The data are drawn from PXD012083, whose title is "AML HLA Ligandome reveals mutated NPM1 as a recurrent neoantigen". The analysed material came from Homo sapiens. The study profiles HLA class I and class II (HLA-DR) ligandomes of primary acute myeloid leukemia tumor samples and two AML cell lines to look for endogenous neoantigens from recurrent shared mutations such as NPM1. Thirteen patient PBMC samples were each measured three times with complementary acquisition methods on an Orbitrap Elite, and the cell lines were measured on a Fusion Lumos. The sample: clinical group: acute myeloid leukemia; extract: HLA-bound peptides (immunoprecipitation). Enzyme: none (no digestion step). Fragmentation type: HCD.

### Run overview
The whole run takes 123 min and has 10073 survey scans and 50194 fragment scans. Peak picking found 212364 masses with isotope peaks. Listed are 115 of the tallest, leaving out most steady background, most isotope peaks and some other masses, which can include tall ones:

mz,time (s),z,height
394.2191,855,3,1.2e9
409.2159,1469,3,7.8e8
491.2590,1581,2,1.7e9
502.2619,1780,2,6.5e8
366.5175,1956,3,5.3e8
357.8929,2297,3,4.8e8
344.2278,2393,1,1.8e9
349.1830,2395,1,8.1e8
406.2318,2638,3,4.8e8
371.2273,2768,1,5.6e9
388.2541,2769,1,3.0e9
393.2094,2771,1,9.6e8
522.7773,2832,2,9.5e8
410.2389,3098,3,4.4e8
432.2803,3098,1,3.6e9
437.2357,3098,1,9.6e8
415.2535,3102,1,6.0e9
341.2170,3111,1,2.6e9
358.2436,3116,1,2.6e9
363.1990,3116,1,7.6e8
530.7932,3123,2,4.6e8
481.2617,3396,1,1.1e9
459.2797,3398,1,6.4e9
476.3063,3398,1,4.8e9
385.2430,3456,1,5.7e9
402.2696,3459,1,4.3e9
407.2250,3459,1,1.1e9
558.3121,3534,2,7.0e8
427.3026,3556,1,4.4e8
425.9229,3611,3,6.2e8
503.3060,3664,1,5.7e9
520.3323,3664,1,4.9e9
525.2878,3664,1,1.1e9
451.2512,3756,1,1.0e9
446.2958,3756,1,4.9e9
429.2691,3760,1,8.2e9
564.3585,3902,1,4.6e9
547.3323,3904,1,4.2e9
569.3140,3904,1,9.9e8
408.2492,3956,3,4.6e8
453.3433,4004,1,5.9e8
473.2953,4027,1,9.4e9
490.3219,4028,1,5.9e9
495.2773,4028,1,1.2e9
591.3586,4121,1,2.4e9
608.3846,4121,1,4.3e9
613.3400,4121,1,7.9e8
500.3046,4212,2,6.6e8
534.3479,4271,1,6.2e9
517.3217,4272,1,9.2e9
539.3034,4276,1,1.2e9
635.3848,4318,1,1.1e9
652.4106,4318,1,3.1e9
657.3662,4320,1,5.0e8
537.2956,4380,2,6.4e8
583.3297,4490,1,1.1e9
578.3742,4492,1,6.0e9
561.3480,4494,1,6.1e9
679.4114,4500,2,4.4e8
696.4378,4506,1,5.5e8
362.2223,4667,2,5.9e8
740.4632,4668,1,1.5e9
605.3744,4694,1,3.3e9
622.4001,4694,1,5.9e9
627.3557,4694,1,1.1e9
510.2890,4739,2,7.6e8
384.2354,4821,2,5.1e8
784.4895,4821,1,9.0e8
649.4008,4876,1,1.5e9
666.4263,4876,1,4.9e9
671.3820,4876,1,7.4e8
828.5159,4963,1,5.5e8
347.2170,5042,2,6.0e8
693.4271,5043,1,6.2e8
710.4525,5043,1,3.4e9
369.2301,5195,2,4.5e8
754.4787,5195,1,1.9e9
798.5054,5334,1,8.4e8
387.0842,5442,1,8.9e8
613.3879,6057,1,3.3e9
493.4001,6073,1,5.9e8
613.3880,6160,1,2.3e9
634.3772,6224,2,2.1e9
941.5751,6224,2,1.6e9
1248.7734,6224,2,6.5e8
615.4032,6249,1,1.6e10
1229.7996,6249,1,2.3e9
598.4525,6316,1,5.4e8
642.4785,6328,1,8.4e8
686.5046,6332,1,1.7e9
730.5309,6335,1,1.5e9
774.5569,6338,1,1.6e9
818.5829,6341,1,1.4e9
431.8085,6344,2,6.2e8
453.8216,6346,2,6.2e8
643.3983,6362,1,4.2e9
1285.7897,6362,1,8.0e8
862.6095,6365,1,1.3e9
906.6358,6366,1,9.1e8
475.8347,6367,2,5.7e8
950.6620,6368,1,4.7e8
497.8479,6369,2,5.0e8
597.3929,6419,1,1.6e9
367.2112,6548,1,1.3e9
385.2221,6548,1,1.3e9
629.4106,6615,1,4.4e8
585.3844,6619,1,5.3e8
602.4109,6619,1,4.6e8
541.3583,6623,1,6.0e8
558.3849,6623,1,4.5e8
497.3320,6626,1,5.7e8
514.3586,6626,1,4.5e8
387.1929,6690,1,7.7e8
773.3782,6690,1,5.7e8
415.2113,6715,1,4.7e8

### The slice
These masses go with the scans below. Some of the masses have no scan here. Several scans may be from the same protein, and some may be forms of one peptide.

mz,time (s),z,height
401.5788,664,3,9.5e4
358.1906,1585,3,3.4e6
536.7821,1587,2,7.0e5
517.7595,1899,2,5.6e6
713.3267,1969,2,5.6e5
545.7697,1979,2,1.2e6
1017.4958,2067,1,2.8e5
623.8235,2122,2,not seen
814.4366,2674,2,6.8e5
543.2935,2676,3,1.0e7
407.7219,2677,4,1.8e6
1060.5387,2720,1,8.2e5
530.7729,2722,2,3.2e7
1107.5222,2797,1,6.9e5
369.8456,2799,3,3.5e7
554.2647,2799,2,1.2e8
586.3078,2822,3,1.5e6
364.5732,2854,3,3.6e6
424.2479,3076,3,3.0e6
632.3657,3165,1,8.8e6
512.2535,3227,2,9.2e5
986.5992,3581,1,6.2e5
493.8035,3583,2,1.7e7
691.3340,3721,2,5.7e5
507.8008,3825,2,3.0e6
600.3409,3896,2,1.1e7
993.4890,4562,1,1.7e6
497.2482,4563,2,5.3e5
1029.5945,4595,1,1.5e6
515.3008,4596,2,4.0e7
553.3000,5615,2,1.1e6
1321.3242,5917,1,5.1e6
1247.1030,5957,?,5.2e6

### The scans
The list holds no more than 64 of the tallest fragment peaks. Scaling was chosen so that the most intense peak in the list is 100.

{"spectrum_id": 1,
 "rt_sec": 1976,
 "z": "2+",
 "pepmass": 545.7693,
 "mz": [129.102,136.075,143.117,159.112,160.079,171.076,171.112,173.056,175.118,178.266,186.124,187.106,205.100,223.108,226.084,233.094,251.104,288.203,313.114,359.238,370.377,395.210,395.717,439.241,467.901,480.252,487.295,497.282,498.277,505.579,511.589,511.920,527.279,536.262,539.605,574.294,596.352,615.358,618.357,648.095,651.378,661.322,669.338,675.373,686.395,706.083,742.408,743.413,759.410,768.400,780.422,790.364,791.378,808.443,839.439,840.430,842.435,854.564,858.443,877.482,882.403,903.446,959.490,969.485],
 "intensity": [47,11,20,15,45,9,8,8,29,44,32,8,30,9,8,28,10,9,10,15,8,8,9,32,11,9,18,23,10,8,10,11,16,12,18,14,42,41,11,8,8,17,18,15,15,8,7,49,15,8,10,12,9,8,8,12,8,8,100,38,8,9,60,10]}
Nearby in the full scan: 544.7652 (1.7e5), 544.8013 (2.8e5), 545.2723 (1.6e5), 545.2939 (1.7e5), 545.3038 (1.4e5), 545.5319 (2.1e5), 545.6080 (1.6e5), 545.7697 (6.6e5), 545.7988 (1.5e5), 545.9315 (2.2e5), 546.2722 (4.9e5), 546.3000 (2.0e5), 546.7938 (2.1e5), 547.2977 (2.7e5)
Interpreted peaks: 175.118 is y1 +R | 288.203 is y2 +L | 359.238 is y3 +A | 487.295 is y4 +Q | 615.358 is y5 +Q | 686.395 is y6 +A | 743.413 is y7 +G | 858.443 is y8 +D | 959.490 is y9 +T | 480.252 is y9^2 | 233.094 is b2 +MT | 840.430 is y8-H2O | 205.100 is a2
Top candidate: MTDGAQQALR
ID confidence: near certain

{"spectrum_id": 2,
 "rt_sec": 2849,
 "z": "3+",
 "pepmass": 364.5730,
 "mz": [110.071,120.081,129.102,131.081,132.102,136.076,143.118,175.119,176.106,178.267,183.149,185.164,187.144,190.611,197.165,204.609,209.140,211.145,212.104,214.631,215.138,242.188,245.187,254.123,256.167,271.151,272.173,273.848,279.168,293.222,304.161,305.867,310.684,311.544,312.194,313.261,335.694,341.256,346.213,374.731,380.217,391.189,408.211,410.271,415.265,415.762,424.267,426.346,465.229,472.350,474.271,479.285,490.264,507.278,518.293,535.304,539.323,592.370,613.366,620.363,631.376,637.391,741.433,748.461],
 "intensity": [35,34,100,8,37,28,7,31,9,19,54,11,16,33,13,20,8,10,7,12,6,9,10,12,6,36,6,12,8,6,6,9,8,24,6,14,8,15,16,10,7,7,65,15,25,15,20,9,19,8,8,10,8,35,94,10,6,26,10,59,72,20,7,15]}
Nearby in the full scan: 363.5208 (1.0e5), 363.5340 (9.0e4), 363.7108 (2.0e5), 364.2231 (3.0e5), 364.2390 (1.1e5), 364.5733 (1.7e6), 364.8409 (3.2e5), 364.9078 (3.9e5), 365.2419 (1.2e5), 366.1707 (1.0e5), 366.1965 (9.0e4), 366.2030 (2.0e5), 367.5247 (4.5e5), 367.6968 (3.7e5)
Interpreted peaks: 132.102 is y1 +L | 245.187 is y2 +L | 472.350 is y4 +KV | 293.222 is y5^2 +I | 271.151 is b2 +NR | 408.211 is b3 +H | 204.609 is b3^2 | 507.278 is b4 +V | 620.363 is b5 +I | 310.684 is b5^2 | 748.461 is b6 +K | 374.731 is b6^2 | 424.267 is b7^2 +V | 254.123 is b2-NH3 | 415.265 is b7-H2O^2 | 380.217 is a3 | 479.285 is a4 | 592.370 is a5 | 341.256 is internal-VIK | 110.071 is immonium H
Top candidate: NRHVIKVLL
ID confidence: near certain

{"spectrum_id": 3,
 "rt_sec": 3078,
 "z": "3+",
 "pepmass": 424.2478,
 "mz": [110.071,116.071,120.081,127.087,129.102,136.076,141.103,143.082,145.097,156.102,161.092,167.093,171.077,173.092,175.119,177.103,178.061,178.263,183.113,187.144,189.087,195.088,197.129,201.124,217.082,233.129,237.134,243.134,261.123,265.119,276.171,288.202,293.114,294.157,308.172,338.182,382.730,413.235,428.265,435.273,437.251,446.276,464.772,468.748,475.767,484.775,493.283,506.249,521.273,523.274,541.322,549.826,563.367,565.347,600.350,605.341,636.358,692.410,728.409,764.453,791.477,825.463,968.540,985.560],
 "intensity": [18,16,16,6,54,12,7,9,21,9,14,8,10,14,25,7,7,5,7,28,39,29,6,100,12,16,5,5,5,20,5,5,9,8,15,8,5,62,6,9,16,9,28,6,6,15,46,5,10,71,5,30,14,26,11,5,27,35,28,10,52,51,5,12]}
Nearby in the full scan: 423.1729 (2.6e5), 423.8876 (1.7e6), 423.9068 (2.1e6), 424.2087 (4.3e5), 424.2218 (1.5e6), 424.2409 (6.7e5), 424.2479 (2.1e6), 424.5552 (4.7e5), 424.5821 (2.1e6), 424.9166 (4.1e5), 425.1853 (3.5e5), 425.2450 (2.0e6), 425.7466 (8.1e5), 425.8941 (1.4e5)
Interpreted peaks: 175.119 is y1 +R | 288.202 is y2 +L | 435.273 is y3 +F | 563.367 is y4 +K | 692.410 is y5 +E | 791.477 is y6 +V | 464.772 is y7^2 +H | 985.560 is y8 +G | 493.283 is y8^2 | 549.826 is y9^2 +I | 600.350 is y10^2 +T | 173.092 is b2 +AT | 968.540 is y8-NH3 | 484.775 is y8-NH3^2 | 145.097 is a2 | 294.157 is internal-GHV | 308.172 is internal-IGH | 110.071 is immonium H | 120.081 is immonium F
Top candidate: ATIGHVEKFLR
ID confidence: near certain

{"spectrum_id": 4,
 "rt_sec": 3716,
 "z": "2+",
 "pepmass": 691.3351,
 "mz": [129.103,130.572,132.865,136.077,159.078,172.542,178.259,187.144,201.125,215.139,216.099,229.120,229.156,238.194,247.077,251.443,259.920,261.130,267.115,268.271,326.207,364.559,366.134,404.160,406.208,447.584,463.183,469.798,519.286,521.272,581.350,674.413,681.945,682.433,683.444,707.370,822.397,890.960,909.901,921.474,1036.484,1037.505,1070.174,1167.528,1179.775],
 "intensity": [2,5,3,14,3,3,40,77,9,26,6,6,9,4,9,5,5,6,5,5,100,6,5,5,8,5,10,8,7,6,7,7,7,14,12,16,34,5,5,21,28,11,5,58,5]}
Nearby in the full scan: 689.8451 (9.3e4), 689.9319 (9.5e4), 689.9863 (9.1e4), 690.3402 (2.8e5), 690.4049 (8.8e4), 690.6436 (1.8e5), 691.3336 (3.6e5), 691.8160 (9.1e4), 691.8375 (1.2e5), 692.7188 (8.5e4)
Interpreted peaks: 406.208 is y4 | 519.286 is y5 +I | 707.370 is y7 +ST | 822.397 is y8 +D | 921.474 is y9 +V | 1036.484 is y10 +D | 1167.528 is y11 +M | 215.139 is b2 +TI | 187.144 is a2 | 201.125 is internal-IS | 247.077 is internal-MD
Top candidate: TIMDVDSTISSGR
ID confidence: near certain

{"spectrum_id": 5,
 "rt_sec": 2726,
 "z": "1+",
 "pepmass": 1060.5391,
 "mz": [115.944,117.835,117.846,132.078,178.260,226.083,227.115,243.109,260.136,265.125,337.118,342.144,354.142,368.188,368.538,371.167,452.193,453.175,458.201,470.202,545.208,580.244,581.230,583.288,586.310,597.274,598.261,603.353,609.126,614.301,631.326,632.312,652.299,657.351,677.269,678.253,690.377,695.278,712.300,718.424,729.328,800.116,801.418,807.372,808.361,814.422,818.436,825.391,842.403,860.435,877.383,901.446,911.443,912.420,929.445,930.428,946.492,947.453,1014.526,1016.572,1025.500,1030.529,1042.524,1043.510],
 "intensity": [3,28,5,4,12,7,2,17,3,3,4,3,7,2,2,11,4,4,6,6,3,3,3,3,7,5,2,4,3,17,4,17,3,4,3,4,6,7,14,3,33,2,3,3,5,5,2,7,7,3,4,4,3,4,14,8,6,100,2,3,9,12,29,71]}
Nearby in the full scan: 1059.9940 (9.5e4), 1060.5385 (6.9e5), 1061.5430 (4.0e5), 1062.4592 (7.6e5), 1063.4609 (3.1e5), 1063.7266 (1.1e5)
Interpreted peaks: 690.377 is y6 | 818.436 is y7 +Q | 946.492 is y8 +Q | 243.109 is b2 +NQ | 371.167 is b3 +Q | 458.201 is b4 +S | 614.301 is b5 +R | 729.328 is b6 +D | 842.403 is b7 +L | 929.445 is b8 +S | 597.274 is b5-NH3 | 712.300 is b6-NH3 | 825.391 is b7-NH3 | 912.420 is b8-NH3 | 901.446 is a8 | 1042.524 is prec-H2O | 1043.510 is prec-NH3
Top candidate: NQQSRDLSL
ID confidence: near certain

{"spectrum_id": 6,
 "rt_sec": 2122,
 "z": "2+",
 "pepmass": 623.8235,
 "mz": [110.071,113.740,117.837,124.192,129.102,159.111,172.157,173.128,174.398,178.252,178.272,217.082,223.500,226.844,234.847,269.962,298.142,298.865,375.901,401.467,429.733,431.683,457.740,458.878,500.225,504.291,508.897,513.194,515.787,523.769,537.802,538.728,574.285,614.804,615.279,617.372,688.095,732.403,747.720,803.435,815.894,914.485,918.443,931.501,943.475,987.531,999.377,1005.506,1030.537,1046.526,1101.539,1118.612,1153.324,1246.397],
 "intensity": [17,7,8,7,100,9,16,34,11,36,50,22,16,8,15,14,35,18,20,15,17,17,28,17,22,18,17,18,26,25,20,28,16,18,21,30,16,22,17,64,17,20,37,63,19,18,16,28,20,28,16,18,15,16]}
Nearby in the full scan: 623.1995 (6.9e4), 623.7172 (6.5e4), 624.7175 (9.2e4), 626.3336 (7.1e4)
Interpreted peaks: 504.291 is y4 | 617.372 is y5 +L | 732.403 is y6 +D | 803.435 is y7 +A | 931.501 is y8 +Q | 515.787 is y9^2 +V | 217.082 is b2 +DT | 914.485 is y8-NH3 | 457.740 is y8-NH3^2 | 298.142 is b3-H2O
Top candidate: DTVQADLSKNR
ID confidence: near certain

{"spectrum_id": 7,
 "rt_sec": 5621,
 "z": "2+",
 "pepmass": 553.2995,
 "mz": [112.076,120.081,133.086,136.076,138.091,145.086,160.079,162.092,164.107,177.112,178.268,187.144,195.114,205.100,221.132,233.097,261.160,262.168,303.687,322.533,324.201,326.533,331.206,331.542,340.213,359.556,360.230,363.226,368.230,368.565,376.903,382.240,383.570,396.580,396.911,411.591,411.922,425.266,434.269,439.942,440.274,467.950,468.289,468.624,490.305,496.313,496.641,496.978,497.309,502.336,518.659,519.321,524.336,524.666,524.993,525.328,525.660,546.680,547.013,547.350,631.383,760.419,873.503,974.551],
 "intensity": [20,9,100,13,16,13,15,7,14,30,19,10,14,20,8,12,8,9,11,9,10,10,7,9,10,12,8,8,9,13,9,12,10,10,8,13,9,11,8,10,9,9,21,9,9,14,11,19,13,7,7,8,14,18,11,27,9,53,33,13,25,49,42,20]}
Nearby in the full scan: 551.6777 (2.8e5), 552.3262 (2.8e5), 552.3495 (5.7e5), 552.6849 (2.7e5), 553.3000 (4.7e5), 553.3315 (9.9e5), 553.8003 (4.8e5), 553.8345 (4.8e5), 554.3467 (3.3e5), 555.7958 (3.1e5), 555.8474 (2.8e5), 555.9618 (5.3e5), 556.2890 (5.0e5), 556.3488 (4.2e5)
Interpreted peaks: 502.336 is y4 | 631.383 is y5 +E | 760.419 is y6 +E | 873.503 is y7 +I | 974.551 is y8 +T | 233.097 is b2 +MT | 205.100 is a2
Top candidate: MTIEELLTR
ID confidence: near certain

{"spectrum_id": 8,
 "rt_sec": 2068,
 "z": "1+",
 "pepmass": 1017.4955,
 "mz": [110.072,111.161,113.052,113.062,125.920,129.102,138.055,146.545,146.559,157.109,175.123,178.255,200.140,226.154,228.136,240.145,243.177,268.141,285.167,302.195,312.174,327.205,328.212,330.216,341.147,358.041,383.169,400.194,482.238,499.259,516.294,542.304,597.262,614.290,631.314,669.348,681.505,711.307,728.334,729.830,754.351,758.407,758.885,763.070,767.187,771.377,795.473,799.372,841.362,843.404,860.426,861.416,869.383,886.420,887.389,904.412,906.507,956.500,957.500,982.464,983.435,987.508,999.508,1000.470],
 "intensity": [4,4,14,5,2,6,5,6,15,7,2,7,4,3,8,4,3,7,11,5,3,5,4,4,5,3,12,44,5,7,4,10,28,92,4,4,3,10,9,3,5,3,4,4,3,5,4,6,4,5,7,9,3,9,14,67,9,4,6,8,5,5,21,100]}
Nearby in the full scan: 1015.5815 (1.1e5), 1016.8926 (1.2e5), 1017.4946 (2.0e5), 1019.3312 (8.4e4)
Interpreted peaks: 285.167 is b2 +RQ | 400.194 is b3 +D | 499.259 is b4 +V | 614.290 is b5 +D | 728.334 is b6 +N | 799.372 is b7 +A | 482.238 is b4-NH3 | 597.262 is b5-NH3 | 711.307 is b6-NH3 | 869.383 is b8-NH3 | 771.377 is a7 | 1000.470 is prec-NH3
Top candidate: RQDVDNASL
ID confidence: near certain

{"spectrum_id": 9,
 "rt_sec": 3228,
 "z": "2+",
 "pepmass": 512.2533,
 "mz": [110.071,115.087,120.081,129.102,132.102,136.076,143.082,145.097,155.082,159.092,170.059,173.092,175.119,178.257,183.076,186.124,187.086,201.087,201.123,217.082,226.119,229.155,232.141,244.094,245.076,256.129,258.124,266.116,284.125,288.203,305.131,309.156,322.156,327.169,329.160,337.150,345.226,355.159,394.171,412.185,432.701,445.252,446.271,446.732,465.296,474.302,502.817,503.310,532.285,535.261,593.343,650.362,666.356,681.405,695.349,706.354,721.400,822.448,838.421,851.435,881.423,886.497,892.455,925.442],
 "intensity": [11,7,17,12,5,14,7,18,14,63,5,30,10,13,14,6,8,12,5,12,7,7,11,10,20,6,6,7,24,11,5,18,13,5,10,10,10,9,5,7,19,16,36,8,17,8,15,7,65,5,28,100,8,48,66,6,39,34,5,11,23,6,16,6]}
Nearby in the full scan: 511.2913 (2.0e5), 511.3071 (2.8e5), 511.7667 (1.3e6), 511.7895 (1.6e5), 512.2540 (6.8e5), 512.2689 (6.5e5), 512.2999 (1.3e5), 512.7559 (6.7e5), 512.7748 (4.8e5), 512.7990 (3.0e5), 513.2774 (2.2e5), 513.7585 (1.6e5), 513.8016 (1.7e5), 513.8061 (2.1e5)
Interpreted peaks: 175.119 is y1 +R | 445.252 is y4 +GVN | 532.285 is y5 +S | 695.349 is y6 +Y | 881.423 is y7 +W | 143.082 is b2 +AA | 329.160 is b3 +W | 432.701 is y7-NH3^2 | 115.087 is a2 | 136.076 is immonium Y | 159.092 is immonium W
Top candidate: AAWYSGVNR
ID confidence: near certain
Another precursor seems to contribute: EATAGFTIGR/2 at m/z 511.77, with 201.087 is b2 | 232.141 is y2 | 345.226 is y3 | 446.271 is y4 | 593.343 is y5 | 650.362 is y6 | 721.400 is y7 | 822.448 is y8

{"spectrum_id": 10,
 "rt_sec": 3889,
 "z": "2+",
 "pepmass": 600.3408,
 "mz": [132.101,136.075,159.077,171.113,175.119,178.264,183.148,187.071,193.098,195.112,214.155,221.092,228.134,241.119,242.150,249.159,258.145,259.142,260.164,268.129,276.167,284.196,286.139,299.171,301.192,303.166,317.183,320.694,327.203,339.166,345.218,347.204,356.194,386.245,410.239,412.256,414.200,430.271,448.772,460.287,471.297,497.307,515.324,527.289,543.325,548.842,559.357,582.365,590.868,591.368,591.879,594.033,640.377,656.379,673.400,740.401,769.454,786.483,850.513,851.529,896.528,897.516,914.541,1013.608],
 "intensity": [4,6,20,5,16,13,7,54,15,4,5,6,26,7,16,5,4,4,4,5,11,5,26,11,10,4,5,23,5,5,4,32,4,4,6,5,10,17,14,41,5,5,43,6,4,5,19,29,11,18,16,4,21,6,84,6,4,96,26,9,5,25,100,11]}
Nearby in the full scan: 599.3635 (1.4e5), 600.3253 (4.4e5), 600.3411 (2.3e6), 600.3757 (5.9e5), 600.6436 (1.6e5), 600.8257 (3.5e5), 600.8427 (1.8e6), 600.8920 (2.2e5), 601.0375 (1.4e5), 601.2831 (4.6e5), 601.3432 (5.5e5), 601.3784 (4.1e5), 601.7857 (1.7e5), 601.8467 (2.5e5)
Interpreted peaks: 175.119 is y1 +R | 276.167 is y2 +T | 347.204 is y3 +A | 460.287 is y4 +I | 559.357 is y5 +V | 673.400 is y6 +N | 786.483 is y7 +L | 914.541 is y8 +Q | 1013.608 is y9 +V | 187.071 is b2 +DA | 286.139 is b3 +V | 414.200 is b4 +Q | 740.401 is b7 +LNV | 259.142 is y2-NH3 | 656.379 is y6-NH3 | 769.454 is y7-NH3 | 896.528 is y8-H2O | 897.516 is y8-NH3 | 448.772 is y8-H2O^2 | 268.129 is b3-H2O | 159.077 is a2 | 258.145 is a3 | 171.113 is internal-AV | 214.155 is internal-QL-CO | 228.134 is internal-VQ | 242.150 is internal-QL | 284.196 is internal-VIA | 299.171 is internal-AVQ | 327.203 is internal-LNV | 356.194 is internal-QLN | 412.256 is internal-AVQL
Top candidate: DAVQLNVIATR
ID confidence: near certain

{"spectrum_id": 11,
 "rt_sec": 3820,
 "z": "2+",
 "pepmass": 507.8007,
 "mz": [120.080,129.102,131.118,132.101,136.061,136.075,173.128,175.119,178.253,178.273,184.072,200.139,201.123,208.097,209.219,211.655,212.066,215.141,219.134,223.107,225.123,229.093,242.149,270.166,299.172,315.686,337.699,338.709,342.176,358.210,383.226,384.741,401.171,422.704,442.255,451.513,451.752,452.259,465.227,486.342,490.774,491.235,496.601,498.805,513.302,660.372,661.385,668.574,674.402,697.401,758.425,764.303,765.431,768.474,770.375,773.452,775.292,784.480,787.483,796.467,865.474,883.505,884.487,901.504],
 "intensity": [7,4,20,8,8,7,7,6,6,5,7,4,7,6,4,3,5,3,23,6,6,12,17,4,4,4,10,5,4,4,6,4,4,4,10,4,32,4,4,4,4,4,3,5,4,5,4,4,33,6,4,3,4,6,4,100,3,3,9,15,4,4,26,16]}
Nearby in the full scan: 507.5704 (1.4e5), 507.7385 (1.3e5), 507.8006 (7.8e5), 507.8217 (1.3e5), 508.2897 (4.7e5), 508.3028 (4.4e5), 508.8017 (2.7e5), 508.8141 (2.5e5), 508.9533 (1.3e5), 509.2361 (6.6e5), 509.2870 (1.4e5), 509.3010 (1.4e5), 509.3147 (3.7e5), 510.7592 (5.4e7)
Interpreted peaks: 132.101 is y1 +L | 219.134 is y2 +S | 773.452 is y7 | 901.504 is y8 +Q | 242.149 is b2 +LQ | 299.172 is b3 +G | 697.401 is b6 +ERI | 796.467 is b7 +V | 883.505 is b8 +S | 442.255 is b8^2 | 201.123 is y2-H2O | 884.487 is y8-NH3 | 225.123 is b2-NH3 | 768.474 is a7
Top candidate: LQGERIVSL
ID confidence: near certain

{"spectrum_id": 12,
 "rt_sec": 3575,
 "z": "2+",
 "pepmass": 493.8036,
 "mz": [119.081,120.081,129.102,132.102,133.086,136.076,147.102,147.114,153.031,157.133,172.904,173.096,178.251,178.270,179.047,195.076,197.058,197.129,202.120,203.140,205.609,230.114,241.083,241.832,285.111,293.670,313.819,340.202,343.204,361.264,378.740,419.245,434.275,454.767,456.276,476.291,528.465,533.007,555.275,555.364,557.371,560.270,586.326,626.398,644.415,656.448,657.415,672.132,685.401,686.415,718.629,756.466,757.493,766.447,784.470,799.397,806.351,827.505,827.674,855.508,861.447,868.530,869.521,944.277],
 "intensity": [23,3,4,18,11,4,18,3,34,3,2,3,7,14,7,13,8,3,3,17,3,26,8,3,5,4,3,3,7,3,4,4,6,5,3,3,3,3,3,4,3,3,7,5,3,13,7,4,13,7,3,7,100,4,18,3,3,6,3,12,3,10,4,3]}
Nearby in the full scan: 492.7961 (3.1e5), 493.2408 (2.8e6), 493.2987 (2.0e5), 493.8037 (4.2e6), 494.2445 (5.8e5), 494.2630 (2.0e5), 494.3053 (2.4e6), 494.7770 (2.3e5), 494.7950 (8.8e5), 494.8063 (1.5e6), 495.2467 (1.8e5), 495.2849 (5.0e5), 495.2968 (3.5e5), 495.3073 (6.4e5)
Interpreted peaks: 132.102 is y1 +L | 203.140 is y2 +A | 656.448 is y6 | 757.493 is y7 +T | 230.114 is b2 +TQ | 586.326 is b5 +TVR | 293.670 is b5^2 | 685.401 is b6 +V | 343.204 is b6^2 | 784.470 is b7 +V | 855.508 is b8 +A | 868.530 is y8-NH3 | 434.275 is y8-H2O^2 | 202.120 is a2
Top candidate: TQTVRVVAL
ID confidence: near certain

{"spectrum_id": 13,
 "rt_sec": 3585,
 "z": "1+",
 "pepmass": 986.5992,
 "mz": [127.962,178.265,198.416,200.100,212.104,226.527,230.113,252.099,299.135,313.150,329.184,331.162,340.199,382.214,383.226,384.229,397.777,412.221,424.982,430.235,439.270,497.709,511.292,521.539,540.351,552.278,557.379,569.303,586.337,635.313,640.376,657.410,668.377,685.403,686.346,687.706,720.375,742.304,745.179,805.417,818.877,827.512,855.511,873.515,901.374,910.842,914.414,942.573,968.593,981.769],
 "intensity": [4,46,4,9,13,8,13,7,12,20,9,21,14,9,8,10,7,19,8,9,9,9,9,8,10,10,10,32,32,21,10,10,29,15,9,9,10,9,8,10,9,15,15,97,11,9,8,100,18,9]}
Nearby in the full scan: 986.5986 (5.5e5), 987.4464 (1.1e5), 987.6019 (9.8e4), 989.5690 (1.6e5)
Same neutral mass as scan 12, in a different charge state and at about the same time. Shared peaks include that scan's b2, b5, b6 and b8.
Interpreted peaks: 557.379 is y5 | 230.113 is b2 +TQ | 331.162 is b3 +T | 430.235 is b4 +V | 586.337 is b5 +R | 685.403 is b6 +V | 855.511 is b8 +VA | 540.351 is y5-NH3 | 412.221 is b4-H2O | 569.303 is b5-NH3 | 668.377 is b6-NH3 | 657.410 is a6 | 827.512 is a8 | 968.593 is prec-H2O | 329.184 is internal-QTV
Top candidate: TQTVRVVAL
ID confidence: near certain

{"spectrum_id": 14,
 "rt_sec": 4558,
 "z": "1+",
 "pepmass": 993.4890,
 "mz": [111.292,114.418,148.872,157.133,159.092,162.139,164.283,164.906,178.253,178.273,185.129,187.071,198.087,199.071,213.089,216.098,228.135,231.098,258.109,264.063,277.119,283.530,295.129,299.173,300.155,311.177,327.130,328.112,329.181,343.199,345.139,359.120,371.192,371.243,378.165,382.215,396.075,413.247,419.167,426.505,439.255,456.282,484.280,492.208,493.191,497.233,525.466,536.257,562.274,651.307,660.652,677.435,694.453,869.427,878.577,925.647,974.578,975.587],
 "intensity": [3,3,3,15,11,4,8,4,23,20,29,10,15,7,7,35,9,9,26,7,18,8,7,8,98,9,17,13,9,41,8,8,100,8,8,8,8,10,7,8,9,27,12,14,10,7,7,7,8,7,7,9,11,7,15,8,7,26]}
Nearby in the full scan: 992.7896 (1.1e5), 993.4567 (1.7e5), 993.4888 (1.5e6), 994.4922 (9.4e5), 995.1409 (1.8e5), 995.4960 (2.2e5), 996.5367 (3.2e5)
Interpreted peaks: 295.129 is y2 +EF | 185.129 is b2 +LA | 300.155 is b3 +D | 371.192 is b4 +A | 484.280 is b5 +I | 277.119 is y2-H2O | 378.165 is y3-H2O | 492.208 is y4-H2O | 493.191 is y4-NH3 | 157.133 is a2 | 343.199 is a4 | 456.282 is a5 | 258.109 is internal-ADA | 299.173 is internal-AIN | 327.130 is internal-NTE-H2O | 329.181 is internal-INT | 345.139 is internal-NTE
Top candidate: LADAINTEF
ID confidence: very likely

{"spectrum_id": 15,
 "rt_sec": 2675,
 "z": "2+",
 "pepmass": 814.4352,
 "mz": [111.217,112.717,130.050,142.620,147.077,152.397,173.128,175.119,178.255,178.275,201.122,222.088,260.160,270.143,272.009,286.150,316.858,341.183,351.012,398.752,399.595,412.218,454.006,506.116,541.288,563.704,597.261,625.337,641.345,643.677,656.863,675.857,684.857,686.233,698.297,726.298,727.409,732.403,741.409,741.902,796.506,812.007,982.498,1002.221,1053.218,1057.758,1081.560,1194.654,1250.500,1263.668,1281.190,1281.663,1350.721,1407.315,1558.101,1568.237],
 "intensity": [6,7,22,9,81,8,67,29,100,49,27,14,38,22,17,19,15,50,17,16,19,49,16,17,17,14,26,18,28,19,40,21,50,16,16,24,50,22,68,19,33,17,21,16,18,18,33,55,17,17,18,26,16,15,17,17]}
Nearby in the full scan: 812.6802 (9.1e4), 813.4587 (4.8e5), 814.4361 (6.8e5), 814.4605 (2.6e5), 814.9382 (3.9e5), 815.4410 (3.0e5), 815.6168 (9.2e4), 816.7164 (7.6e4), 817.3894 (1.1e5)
Interpreted peaks: 147.077 is y1 +Q | 260.160 is y2 +L | 656.863 is y12^2 | 201.122 is b2 +SL | 597.261 is b6 | 726.298 is b7 +E | 982.498 is b9 +KK | 1081.560 is b10 +V | 541.288 is b10^2 | 1194.654 is b11 +I | 1281.663 is b12 +S | 641.345 is b12^2 | 684.857 is b13^2 +S | 741.409 is b14^2 +L | 130.050 is y1-NH3 | 1263.668 is b12-H2O | 1350.721 is b13-H2O | 675.857 is b13-H2O^2 | 732.403 is b14-H2O^2 | 173.128 is a2
Top candidate: SLDSGHEKKVISSLQ
ID confidence: near certain

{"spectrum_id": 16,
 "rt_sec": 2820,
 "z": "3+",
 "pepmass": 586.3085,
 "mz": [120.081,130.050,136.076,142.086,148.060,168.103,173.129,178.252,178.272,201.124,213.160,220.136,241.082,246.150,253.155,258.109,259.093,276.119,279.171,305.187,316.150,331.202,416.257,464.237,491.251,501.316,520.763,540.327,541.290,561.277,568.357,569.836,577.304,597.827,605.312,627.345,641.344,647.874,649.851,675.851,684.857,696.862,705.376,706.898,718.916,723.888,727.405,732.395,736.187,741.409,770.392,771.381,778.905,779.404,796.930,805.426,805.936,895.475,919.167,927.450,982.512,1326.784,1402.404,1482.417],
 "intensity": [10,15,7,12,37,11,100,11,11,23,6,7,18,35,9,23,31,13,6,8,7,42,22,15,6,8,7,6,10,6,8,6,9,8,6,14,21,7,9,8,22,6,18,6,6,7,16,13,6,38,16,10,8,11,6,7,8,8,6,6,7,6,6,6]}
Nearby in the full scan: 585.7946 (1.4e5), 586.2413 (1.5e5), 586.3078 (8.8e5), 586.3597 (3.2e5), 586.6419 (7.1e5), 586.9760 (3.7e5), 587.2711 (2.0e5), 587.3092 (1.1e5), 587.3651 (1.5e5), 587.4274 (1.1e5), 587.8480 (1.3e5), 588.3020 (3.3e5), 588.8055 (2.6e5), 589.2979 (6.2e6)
Relative to scan 15, this peptide measures about 129.05 Da heavier. Recurring here: scan 15's b2, b9, b10^2, b12^2, b13^2 and b14^2. Moved by the same mass: that scan's y1 to 276.119 (y2 here).
Interpreted peaks: 148.060 is y1 +E | 276.119 is y2 +Q | 778.905 is y14^2 | 201.124 is b2 +SL | 316.150 is b3 +D | 982.512 is b9 | 541.290 is b10^2 +V | 597.827 is b11^2 +I | 641.344 is b12^2 +S | 684.857 is b13^2 +S | 741.409 is b14^2 +L | 805.426 is b15^2 +Q | 130.050 is y1-H2O | 258.109 is y2-H2O | 259.093 is y2-NH3 | 770.392 is y14-NH3^2 | 675.851 is b13-H2O^2 | 732.395 is b14-H2O^2 | 796.930 is b15-NH3^2 | 173.129 is a2 | 213.160 is internal-VI | 779.404 is y14^2 M+1
Top candidate: SLDSGHEKKVISSLQE
ID confidence: near certain

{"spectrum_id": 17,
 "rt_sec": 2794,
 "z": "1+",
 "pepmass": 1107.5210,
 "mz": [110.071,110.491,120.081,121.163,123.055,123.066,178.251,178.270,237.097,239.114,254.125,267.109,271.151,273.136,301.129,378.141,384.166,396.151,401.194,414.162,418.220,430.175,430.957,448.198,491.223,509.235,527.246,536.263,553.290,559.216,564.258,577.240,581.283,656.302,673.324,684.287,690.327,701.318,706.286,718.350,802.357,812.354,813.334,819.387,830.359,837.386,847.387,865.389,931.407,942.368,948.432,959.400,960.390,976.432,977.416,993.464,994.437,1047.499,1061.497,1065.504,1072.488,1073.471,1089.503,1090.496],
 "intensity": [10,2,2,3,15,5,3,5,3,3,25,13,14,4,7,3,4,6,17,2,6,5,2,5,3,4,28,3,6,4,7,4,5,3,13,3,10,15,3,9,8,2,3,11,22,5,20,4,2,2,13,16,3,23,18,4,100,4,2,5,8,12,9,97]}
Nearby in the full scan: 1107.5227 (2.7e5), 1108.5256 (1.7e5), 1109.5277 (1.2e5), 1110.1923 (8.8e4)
Interpreted peaks: 527.246 is y4 | 837.386 is y6 +FY | 993.464 is y7 +R | 271.151 is b2 +NR | 418.220 is b3 +F | 581.283 is b4 +Y | 718.350 is b5 +H | 847.387 is b6 +E | 976.432 is b7 +E | 509.235 is y4-H2O | 564.258 is b4-NH3 | 701.318 is b5-NH3 | 830.359 is b6-NH3 | 959.400 is b7-NH3 | 553.290 is a4 | 819.387 is a6 | 948.432 is a7 | 1089.503 is prec-H2O | 1090.496 is prec-NH3 | 239.114 is internal-HE-CO | 267.109 is internal-HE | 273.136 is internal-YH-CO | 301.129 is internal-YH | 378.141 is internal-HEE-H2O | 396.151 is internal-HEE | 430.175 is internal-YHE | 448.198 is internal-FYH | 559.216 is internal-YHEE | 577.240 is internal-FYHE | 110.071 is immonium H | 120.081 is immonium F
Top candidate: NRFYHEEL
ID confidence: near certain

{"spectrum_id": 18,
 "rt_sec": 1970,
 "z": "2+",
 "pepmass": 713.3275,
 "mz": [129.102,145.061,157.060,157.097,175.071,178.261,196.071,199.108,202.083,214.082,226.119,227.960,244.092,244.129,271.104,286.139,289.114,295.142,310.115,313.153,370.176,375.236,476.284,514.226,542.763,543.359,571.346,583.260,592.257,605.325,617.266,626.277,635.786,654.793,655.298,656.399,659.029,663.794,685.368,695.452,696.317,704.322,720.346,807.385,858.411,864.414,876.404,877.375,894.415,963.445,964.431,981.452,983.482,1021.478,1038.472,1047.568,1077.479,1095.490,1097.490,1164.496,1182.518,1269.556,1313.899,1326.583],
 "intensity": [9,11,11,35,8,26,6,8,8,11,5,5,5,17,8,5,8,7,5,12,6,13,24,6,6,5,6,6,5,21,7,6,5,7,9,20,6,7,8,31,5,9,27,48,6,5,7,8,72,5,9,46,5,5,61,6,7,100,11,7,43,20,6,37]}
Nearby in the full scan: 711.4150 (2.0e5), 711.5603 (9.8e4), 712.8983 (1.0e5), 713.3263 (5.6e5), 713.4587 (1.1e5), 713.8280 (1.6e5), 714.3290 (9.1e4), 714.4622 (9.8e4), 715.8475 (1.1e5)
Interpreted peaks: 375.236 is y3 +RSL | 476.284 is y4 +T | 605.325 is y5 +E | 720.346 is y6 +D | 807.385 is y7 +S | 894.415 is y8 +S | 981.452 is y9 +S | 1038.472 is y10 +G | 1095.490 is y11 +G | 1182.518 is y12 +S | 1269.556 is y13 +S | 1326.583 is y14 +G | 663.794 is y14^2 | 157.097 is b2 +VG | 244.129 is b3 +S | 876.404 is y8-H2O | 963.445 is y9-H2O | 964.431 is y9-NH3 | 1077.479 is y11-H2O | 626.277 is y13-H2O^2 | 654.793 is y14-H2O^2 | 226.119 is b3-H2O | 313.153 is b4-H2O | 370.176 is b5-H2O | 514.226 is b7-H2O | 129.102 is a2 | 704.322 is prec-H2O^2 | 145.061 is internal-GS | 157.060 is internal-SS-H2O | 175.071 is internal-SS | 202.083 is internal-SGG | 289.114 is internal-GSSG | 655.298 is y14-H2O^2 M+1
Top candidate: VGSSGGSSSDETRSL
ID confidence: near certain

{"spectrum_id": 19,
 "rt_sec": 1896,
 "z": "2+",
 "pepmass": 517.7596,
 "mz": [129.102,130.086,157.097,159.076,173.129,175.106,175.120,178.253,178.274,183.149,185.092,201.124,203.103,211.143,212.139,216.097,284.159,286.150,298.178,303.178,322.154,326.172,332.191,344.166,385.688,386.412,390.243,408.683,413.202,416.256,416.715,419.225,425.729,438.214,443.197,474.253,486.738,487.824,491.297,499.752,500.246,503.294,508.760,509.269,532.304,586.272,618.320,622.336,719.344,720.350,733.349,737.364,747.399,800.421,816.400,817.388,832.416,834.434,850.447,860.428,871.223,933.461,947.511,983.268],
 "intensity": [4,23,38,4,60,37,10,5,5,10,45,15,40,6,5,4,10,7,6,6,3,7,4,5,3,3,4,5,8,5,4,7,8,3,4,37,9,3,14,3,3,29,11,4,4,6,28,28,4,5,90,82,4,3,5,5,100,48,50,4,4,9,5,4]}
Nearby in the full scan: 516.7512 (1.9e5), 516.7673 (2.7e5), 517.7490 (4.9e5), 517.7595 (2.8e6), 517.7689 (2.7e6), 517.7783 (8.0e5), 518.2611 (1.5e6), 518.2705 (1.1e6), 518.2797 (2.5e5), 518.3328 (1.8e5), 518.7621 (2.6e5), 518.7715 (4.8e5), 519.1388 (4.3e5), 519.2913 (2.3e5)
Interpreted peaks: 175.120 is y1 +R | 303.178 is y2 +Q | 416.256 is y3 +I | 503.294 is y4 +S | 618.320 is y5 +D | 733.349 is y6 +D | 832.416 is y7 +V | 416.715 is y7^2 | 933.461 is y8 +T | 203.103 is b2 +TT | 286.150 is y2-NH3 | 185.092 is b2-H2O | 284.159 is b3-H2O | 175.106 is a2 | 508.760 is prec-H2O^2 | 173.129 is internal-TV-CO | 201.124 is internal-TV
Top candidate: TTVDDSIQR
ID confidence: near certain

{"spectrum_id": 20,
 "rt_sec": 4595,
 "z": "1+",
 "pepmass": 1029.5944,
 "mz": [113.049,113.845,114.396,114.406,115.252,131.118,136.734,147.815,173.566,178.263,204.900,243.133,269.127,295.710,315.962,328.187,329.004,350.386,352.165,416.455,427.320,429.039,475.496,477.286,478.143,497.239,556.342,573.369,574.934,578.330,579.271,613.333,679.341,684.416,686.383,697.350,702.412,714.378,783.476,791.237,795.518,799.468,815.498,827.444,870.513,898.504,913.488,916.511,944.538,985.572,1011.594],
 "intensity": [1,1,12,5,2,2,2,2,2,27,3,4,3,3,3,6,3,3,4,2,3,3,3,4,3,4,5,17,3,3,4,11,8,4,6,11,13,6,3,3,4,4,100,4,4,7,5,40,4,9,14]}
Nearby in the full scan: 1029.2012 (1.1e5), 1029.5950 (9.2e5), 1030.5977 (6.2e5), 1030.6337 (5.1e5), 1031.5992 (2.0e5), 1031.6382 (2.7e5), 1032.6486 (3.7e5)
Interpreted peaks: 573.369 is y5 | 702.412 is y6 +E | 815.498 is y7 +L | 328.187 is b3 +VDL | 613.333 is b5 +ER | 714.378 is b6 +T | 898.504 is b8 +IA | 556.342 is y5-NH3 | 684.416 is y6-H2O | 913.488 is y8-NH3 | 697.350 is b6-NH3 | 686.383 is a6 | 1011.594 is prec-H2O | 243.133 is internal-LE
Top candidate: VDLERTIAL
ID confidence: near certain

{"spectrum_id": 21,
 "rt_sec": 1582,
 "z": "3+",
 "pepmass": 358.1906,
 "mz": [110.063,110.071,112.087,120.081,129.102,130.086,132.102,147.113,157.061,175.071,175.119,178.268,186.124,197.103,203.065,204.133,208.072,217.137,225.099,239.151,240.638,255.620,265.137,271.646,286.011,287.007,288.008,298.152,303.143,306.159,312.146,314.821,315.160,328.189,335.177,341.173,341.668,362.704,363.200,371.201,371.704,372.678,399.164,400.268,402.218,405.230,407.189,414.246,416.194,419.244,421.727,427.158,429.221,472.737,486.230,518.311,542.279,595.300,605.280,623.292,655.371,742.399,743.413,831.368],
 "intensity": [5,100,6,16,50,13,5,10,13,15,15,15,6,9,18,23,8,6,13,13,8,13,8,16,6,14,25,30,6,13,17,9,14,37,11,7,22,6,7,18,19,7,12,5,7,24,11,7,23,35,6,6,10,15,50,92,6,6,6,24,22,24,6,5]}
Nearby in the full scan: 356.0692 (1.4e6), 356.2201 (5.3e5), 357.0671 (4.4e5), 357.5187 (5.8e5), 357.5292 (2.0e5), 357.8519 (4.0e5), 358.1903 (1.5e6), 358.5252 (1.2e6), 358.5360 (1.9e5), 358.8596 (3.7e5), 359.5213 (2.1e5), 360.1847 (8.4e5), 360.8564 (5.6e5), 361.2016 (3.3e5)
Interpreted peaks: 132.102 is y1 +L | 419.244 is y3 +RM | 518.311 is y4 +V | 655.371 is y5 +H | 328.189 is y5^2 | 742.399 is y6 +S | 371.704 is y6^2 | 429.221 is y7^2 +D | 472.737 is y8^2 +S | 402.218 is y3-NH3 | 362.704 is y6-H2O^2 | 427.158 is internal-SDSH | 110.071 is immonium H | 112.087 is immonium R-NH3
Top candidate: KSDSHVRML
ID confidence: near certain
Another precursor seems to contribute: RVDDHLMGK/3 at m/z 357.52, with 147.113 is y1 | 204.133 is y2 | 335.177 is y3 | 371.201 is b3 | 486.230 is b4 | 623.292 is b5

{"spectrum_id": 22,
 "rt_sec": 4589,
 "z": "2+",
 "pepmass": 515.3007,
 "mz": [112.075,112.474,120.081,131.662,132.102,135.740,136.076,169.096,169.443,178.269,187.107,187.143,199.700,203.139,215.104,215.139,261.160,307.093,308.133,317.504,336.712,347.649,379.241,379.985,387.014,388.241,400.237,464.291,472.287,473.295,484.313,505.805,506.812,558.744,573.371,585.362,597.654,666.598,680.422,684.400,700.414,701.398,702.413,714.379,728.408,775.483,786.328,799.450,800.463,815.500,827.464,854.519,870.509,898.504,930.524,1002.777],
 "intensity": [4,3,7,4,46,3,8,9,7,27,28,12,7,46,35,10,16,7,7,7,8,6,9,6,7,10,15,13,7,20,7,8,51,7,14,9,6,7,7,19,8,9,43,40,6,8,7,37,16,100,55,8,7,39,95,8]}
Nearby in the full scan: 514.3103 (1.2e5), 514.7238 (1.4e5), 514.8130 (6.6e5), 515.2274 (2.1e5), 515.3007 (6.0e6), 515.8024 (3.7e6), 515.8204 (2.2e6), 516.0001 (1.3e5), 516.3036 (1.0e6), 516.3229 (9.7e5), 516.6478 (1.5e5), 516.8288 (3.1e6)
Same neutral mass as scan 20, in a different charge state and at about the same time. Shared peaks include that scan's b6, b8, y5, y6 and y7.
Interpreted peaks: 132.102 is y1 +L | 203.139 is y2 +A | 573.371 is y5 +RTI | 702.413 is y6 +E | 815.500 is y7 +L | 930.524 is y8 +D | 215.104 is b2 +VD | 714.379 is b6 | 827.464 is b7 +I | 898.504 is b8 +A | 684.400 is y6-H2O | 187.107 is a2 | 870.509 is a8 | 187.143 is internal-TI-CO | 215.139 is internal-TI
Top candidate: VDLERTIAL
ID confidence: near certain

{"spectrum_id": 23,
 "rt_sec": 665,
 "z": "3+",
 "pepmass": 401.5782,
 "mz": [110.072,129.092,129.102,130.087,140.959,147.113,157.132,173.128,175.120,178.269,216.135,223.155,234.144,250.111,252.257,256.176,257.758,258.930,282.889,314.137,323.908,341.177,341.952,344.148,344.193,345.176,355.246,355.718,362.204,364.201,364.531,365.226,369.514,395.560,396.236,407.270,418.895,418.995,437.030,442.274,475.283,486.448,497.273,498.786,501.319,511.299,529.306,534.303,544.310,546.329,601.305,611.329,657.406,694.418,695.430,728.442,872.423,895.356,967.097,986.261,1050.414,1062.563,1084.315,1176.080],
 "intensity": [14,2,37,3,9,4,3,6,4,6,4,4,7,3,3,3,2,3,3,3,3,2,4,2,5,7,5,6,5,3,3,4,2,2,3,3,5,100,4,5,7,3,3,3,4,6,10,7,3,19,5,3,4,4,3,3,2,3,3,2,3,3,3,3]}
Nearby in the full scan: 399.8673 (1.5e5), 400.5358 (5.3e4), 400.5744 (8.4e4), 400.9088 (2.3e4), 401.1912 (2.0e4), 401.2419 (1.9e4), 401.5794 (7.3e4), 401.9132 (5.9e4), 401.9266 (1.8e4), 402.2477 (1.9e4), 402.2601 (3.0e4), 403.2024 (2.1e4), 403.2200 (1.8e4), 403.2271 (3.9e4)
Interpreted peaks: 147.113 is y1 +K | 234.144 is y2 +S | 362.204 is y3 +Q | 475.283 is y4 +I | 546.329 is y5 +A | 256.176 is b2 +RV | 355.246 is b3 +V | 442.274 is b4 +S | 529.306 is b5 +S | 657.406 is b6 +K | 728.442 is b7 +A | 129.102 is y1-H2O | 130.087 is y1-NH3 | 216.135 is y2-H2O | 344.193 is y3-H2O | 345.176 is y3-NH3 | 511.299 is b5-H2O | 355.718 is b7-H2O^2
Top candidate: RVVSSKAIQSK
ID confidence: near certain

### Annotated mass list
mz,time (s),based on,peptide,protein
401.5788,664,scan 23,RVVSSKAIQSK,HERC1
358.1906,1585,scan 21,KSDSHVRML,INTS13
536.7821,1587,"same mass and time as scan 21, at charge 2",KSDSHVRML,INTS13
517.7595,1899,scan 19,TTVDDSIQR,HERC1
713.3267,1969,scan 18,VGSSGGSSSDETRSL,AEBP2
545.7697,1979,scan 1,MTDGAQQALR,RFC2
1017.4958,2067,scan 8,RQDVDNASL,VIM
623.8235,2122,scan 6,DTVQADLSKNR,LRCH1
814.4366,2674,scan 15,SLDSGHEKKVISSLQ,FCGR1A (or a close relative)
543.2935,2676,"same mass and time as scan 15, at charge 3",SLDSGHEKKVISSLQ,FCGR1A (or a close relative)
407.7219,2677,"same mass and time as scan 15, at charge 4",SLDSGHEKKVISSLQ,FCGR1A (or a close relative)
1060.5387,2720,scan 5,NQQSRDLSL,UBR5
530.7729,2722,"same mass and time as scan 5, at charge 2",NQQSRDLSL,UBR5
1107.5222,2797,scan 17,NRFYHEEL,C9orf78
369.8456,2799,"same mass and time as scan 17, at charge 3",NRFYHEEL,C9orf78
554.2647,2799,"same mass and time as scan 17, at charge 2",NRFYHEEL,C9orf78
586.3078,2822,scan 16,SLDSGHEKKVISSLQE,FCGR1A (or a close relative)
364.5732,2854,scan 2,NRHVIKVLL,UBR5
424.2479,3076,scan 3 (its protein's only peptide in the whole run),ATIGHVEKFLR,PCGF6 (rests on one peptide)
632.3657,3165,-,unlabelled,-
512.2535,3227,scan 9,AAWYSGVNR,FAR1
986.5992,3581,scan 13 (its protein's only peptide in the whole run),TQTVRVVAL,PMVK (rests on one peptide)
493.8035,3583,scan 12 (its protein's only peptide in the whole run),TQTVRVVAL,PMVK (rests on one peptide)
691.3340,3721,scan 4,TIMDVDSTISSGR,AEBP2
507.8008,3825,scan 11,LQGERIVSL,UBR5
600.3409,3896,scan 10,DAVQLNVIATR,FAR1
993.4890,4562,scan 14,LADAINTEF,VIM
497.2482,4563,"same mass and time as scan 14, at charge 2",LADAINTEF,VIM
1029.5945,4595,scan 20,VDLERTIAL,HERC1
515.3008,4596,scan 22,VDLERTIAL,HERC1
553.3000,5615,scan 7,MTIEELLTR,PPM1G
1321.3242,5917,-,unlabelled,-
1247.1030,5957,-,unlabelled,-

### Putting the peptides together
- Scans 2, 5 and 11: 3 peptides of E3 ubiquitin-protein ligase UBR5 (UBR5, O95071). These scans cover residues 468-476, 2234-2242 and 2551-2559 of its 2799 residues.
- Scans 4 and 18: 2 peptides of Zinc finger protein AEBP2 (AEBP2, Q6ZN18). These scans cover residues 126-140 and 228-240 of its 517 residues.
- Scans 8 and 14: 2 peptides of Vimentin (VIM, P08670). These scans cover residues 88-96 and 207-215 of its 466 residues.
- Scans 9 and 10: 2 peptides of Fatty acyl-CoA reductase 1 (FAR1, Q8WVX9). These scans cover residues 123-133 and 288-296 of its 515 residues.
- Scans 15 and 16: 2 peptides of High affinity immunoglobulin gamma Fc receptor I (FCGR1A, P12314). These scans cover residues 328-343 of its 374 residues. Each could also come from a close relative.
- Scans 19, 20, 22 and 23: 3 peptides of Probable E3 ubiquitin-protein ligase HERC1 (HERC1, Q15751). These scans cover residues 1139-1147, 1913-1923 and 3302-3310 of its 4861 residues.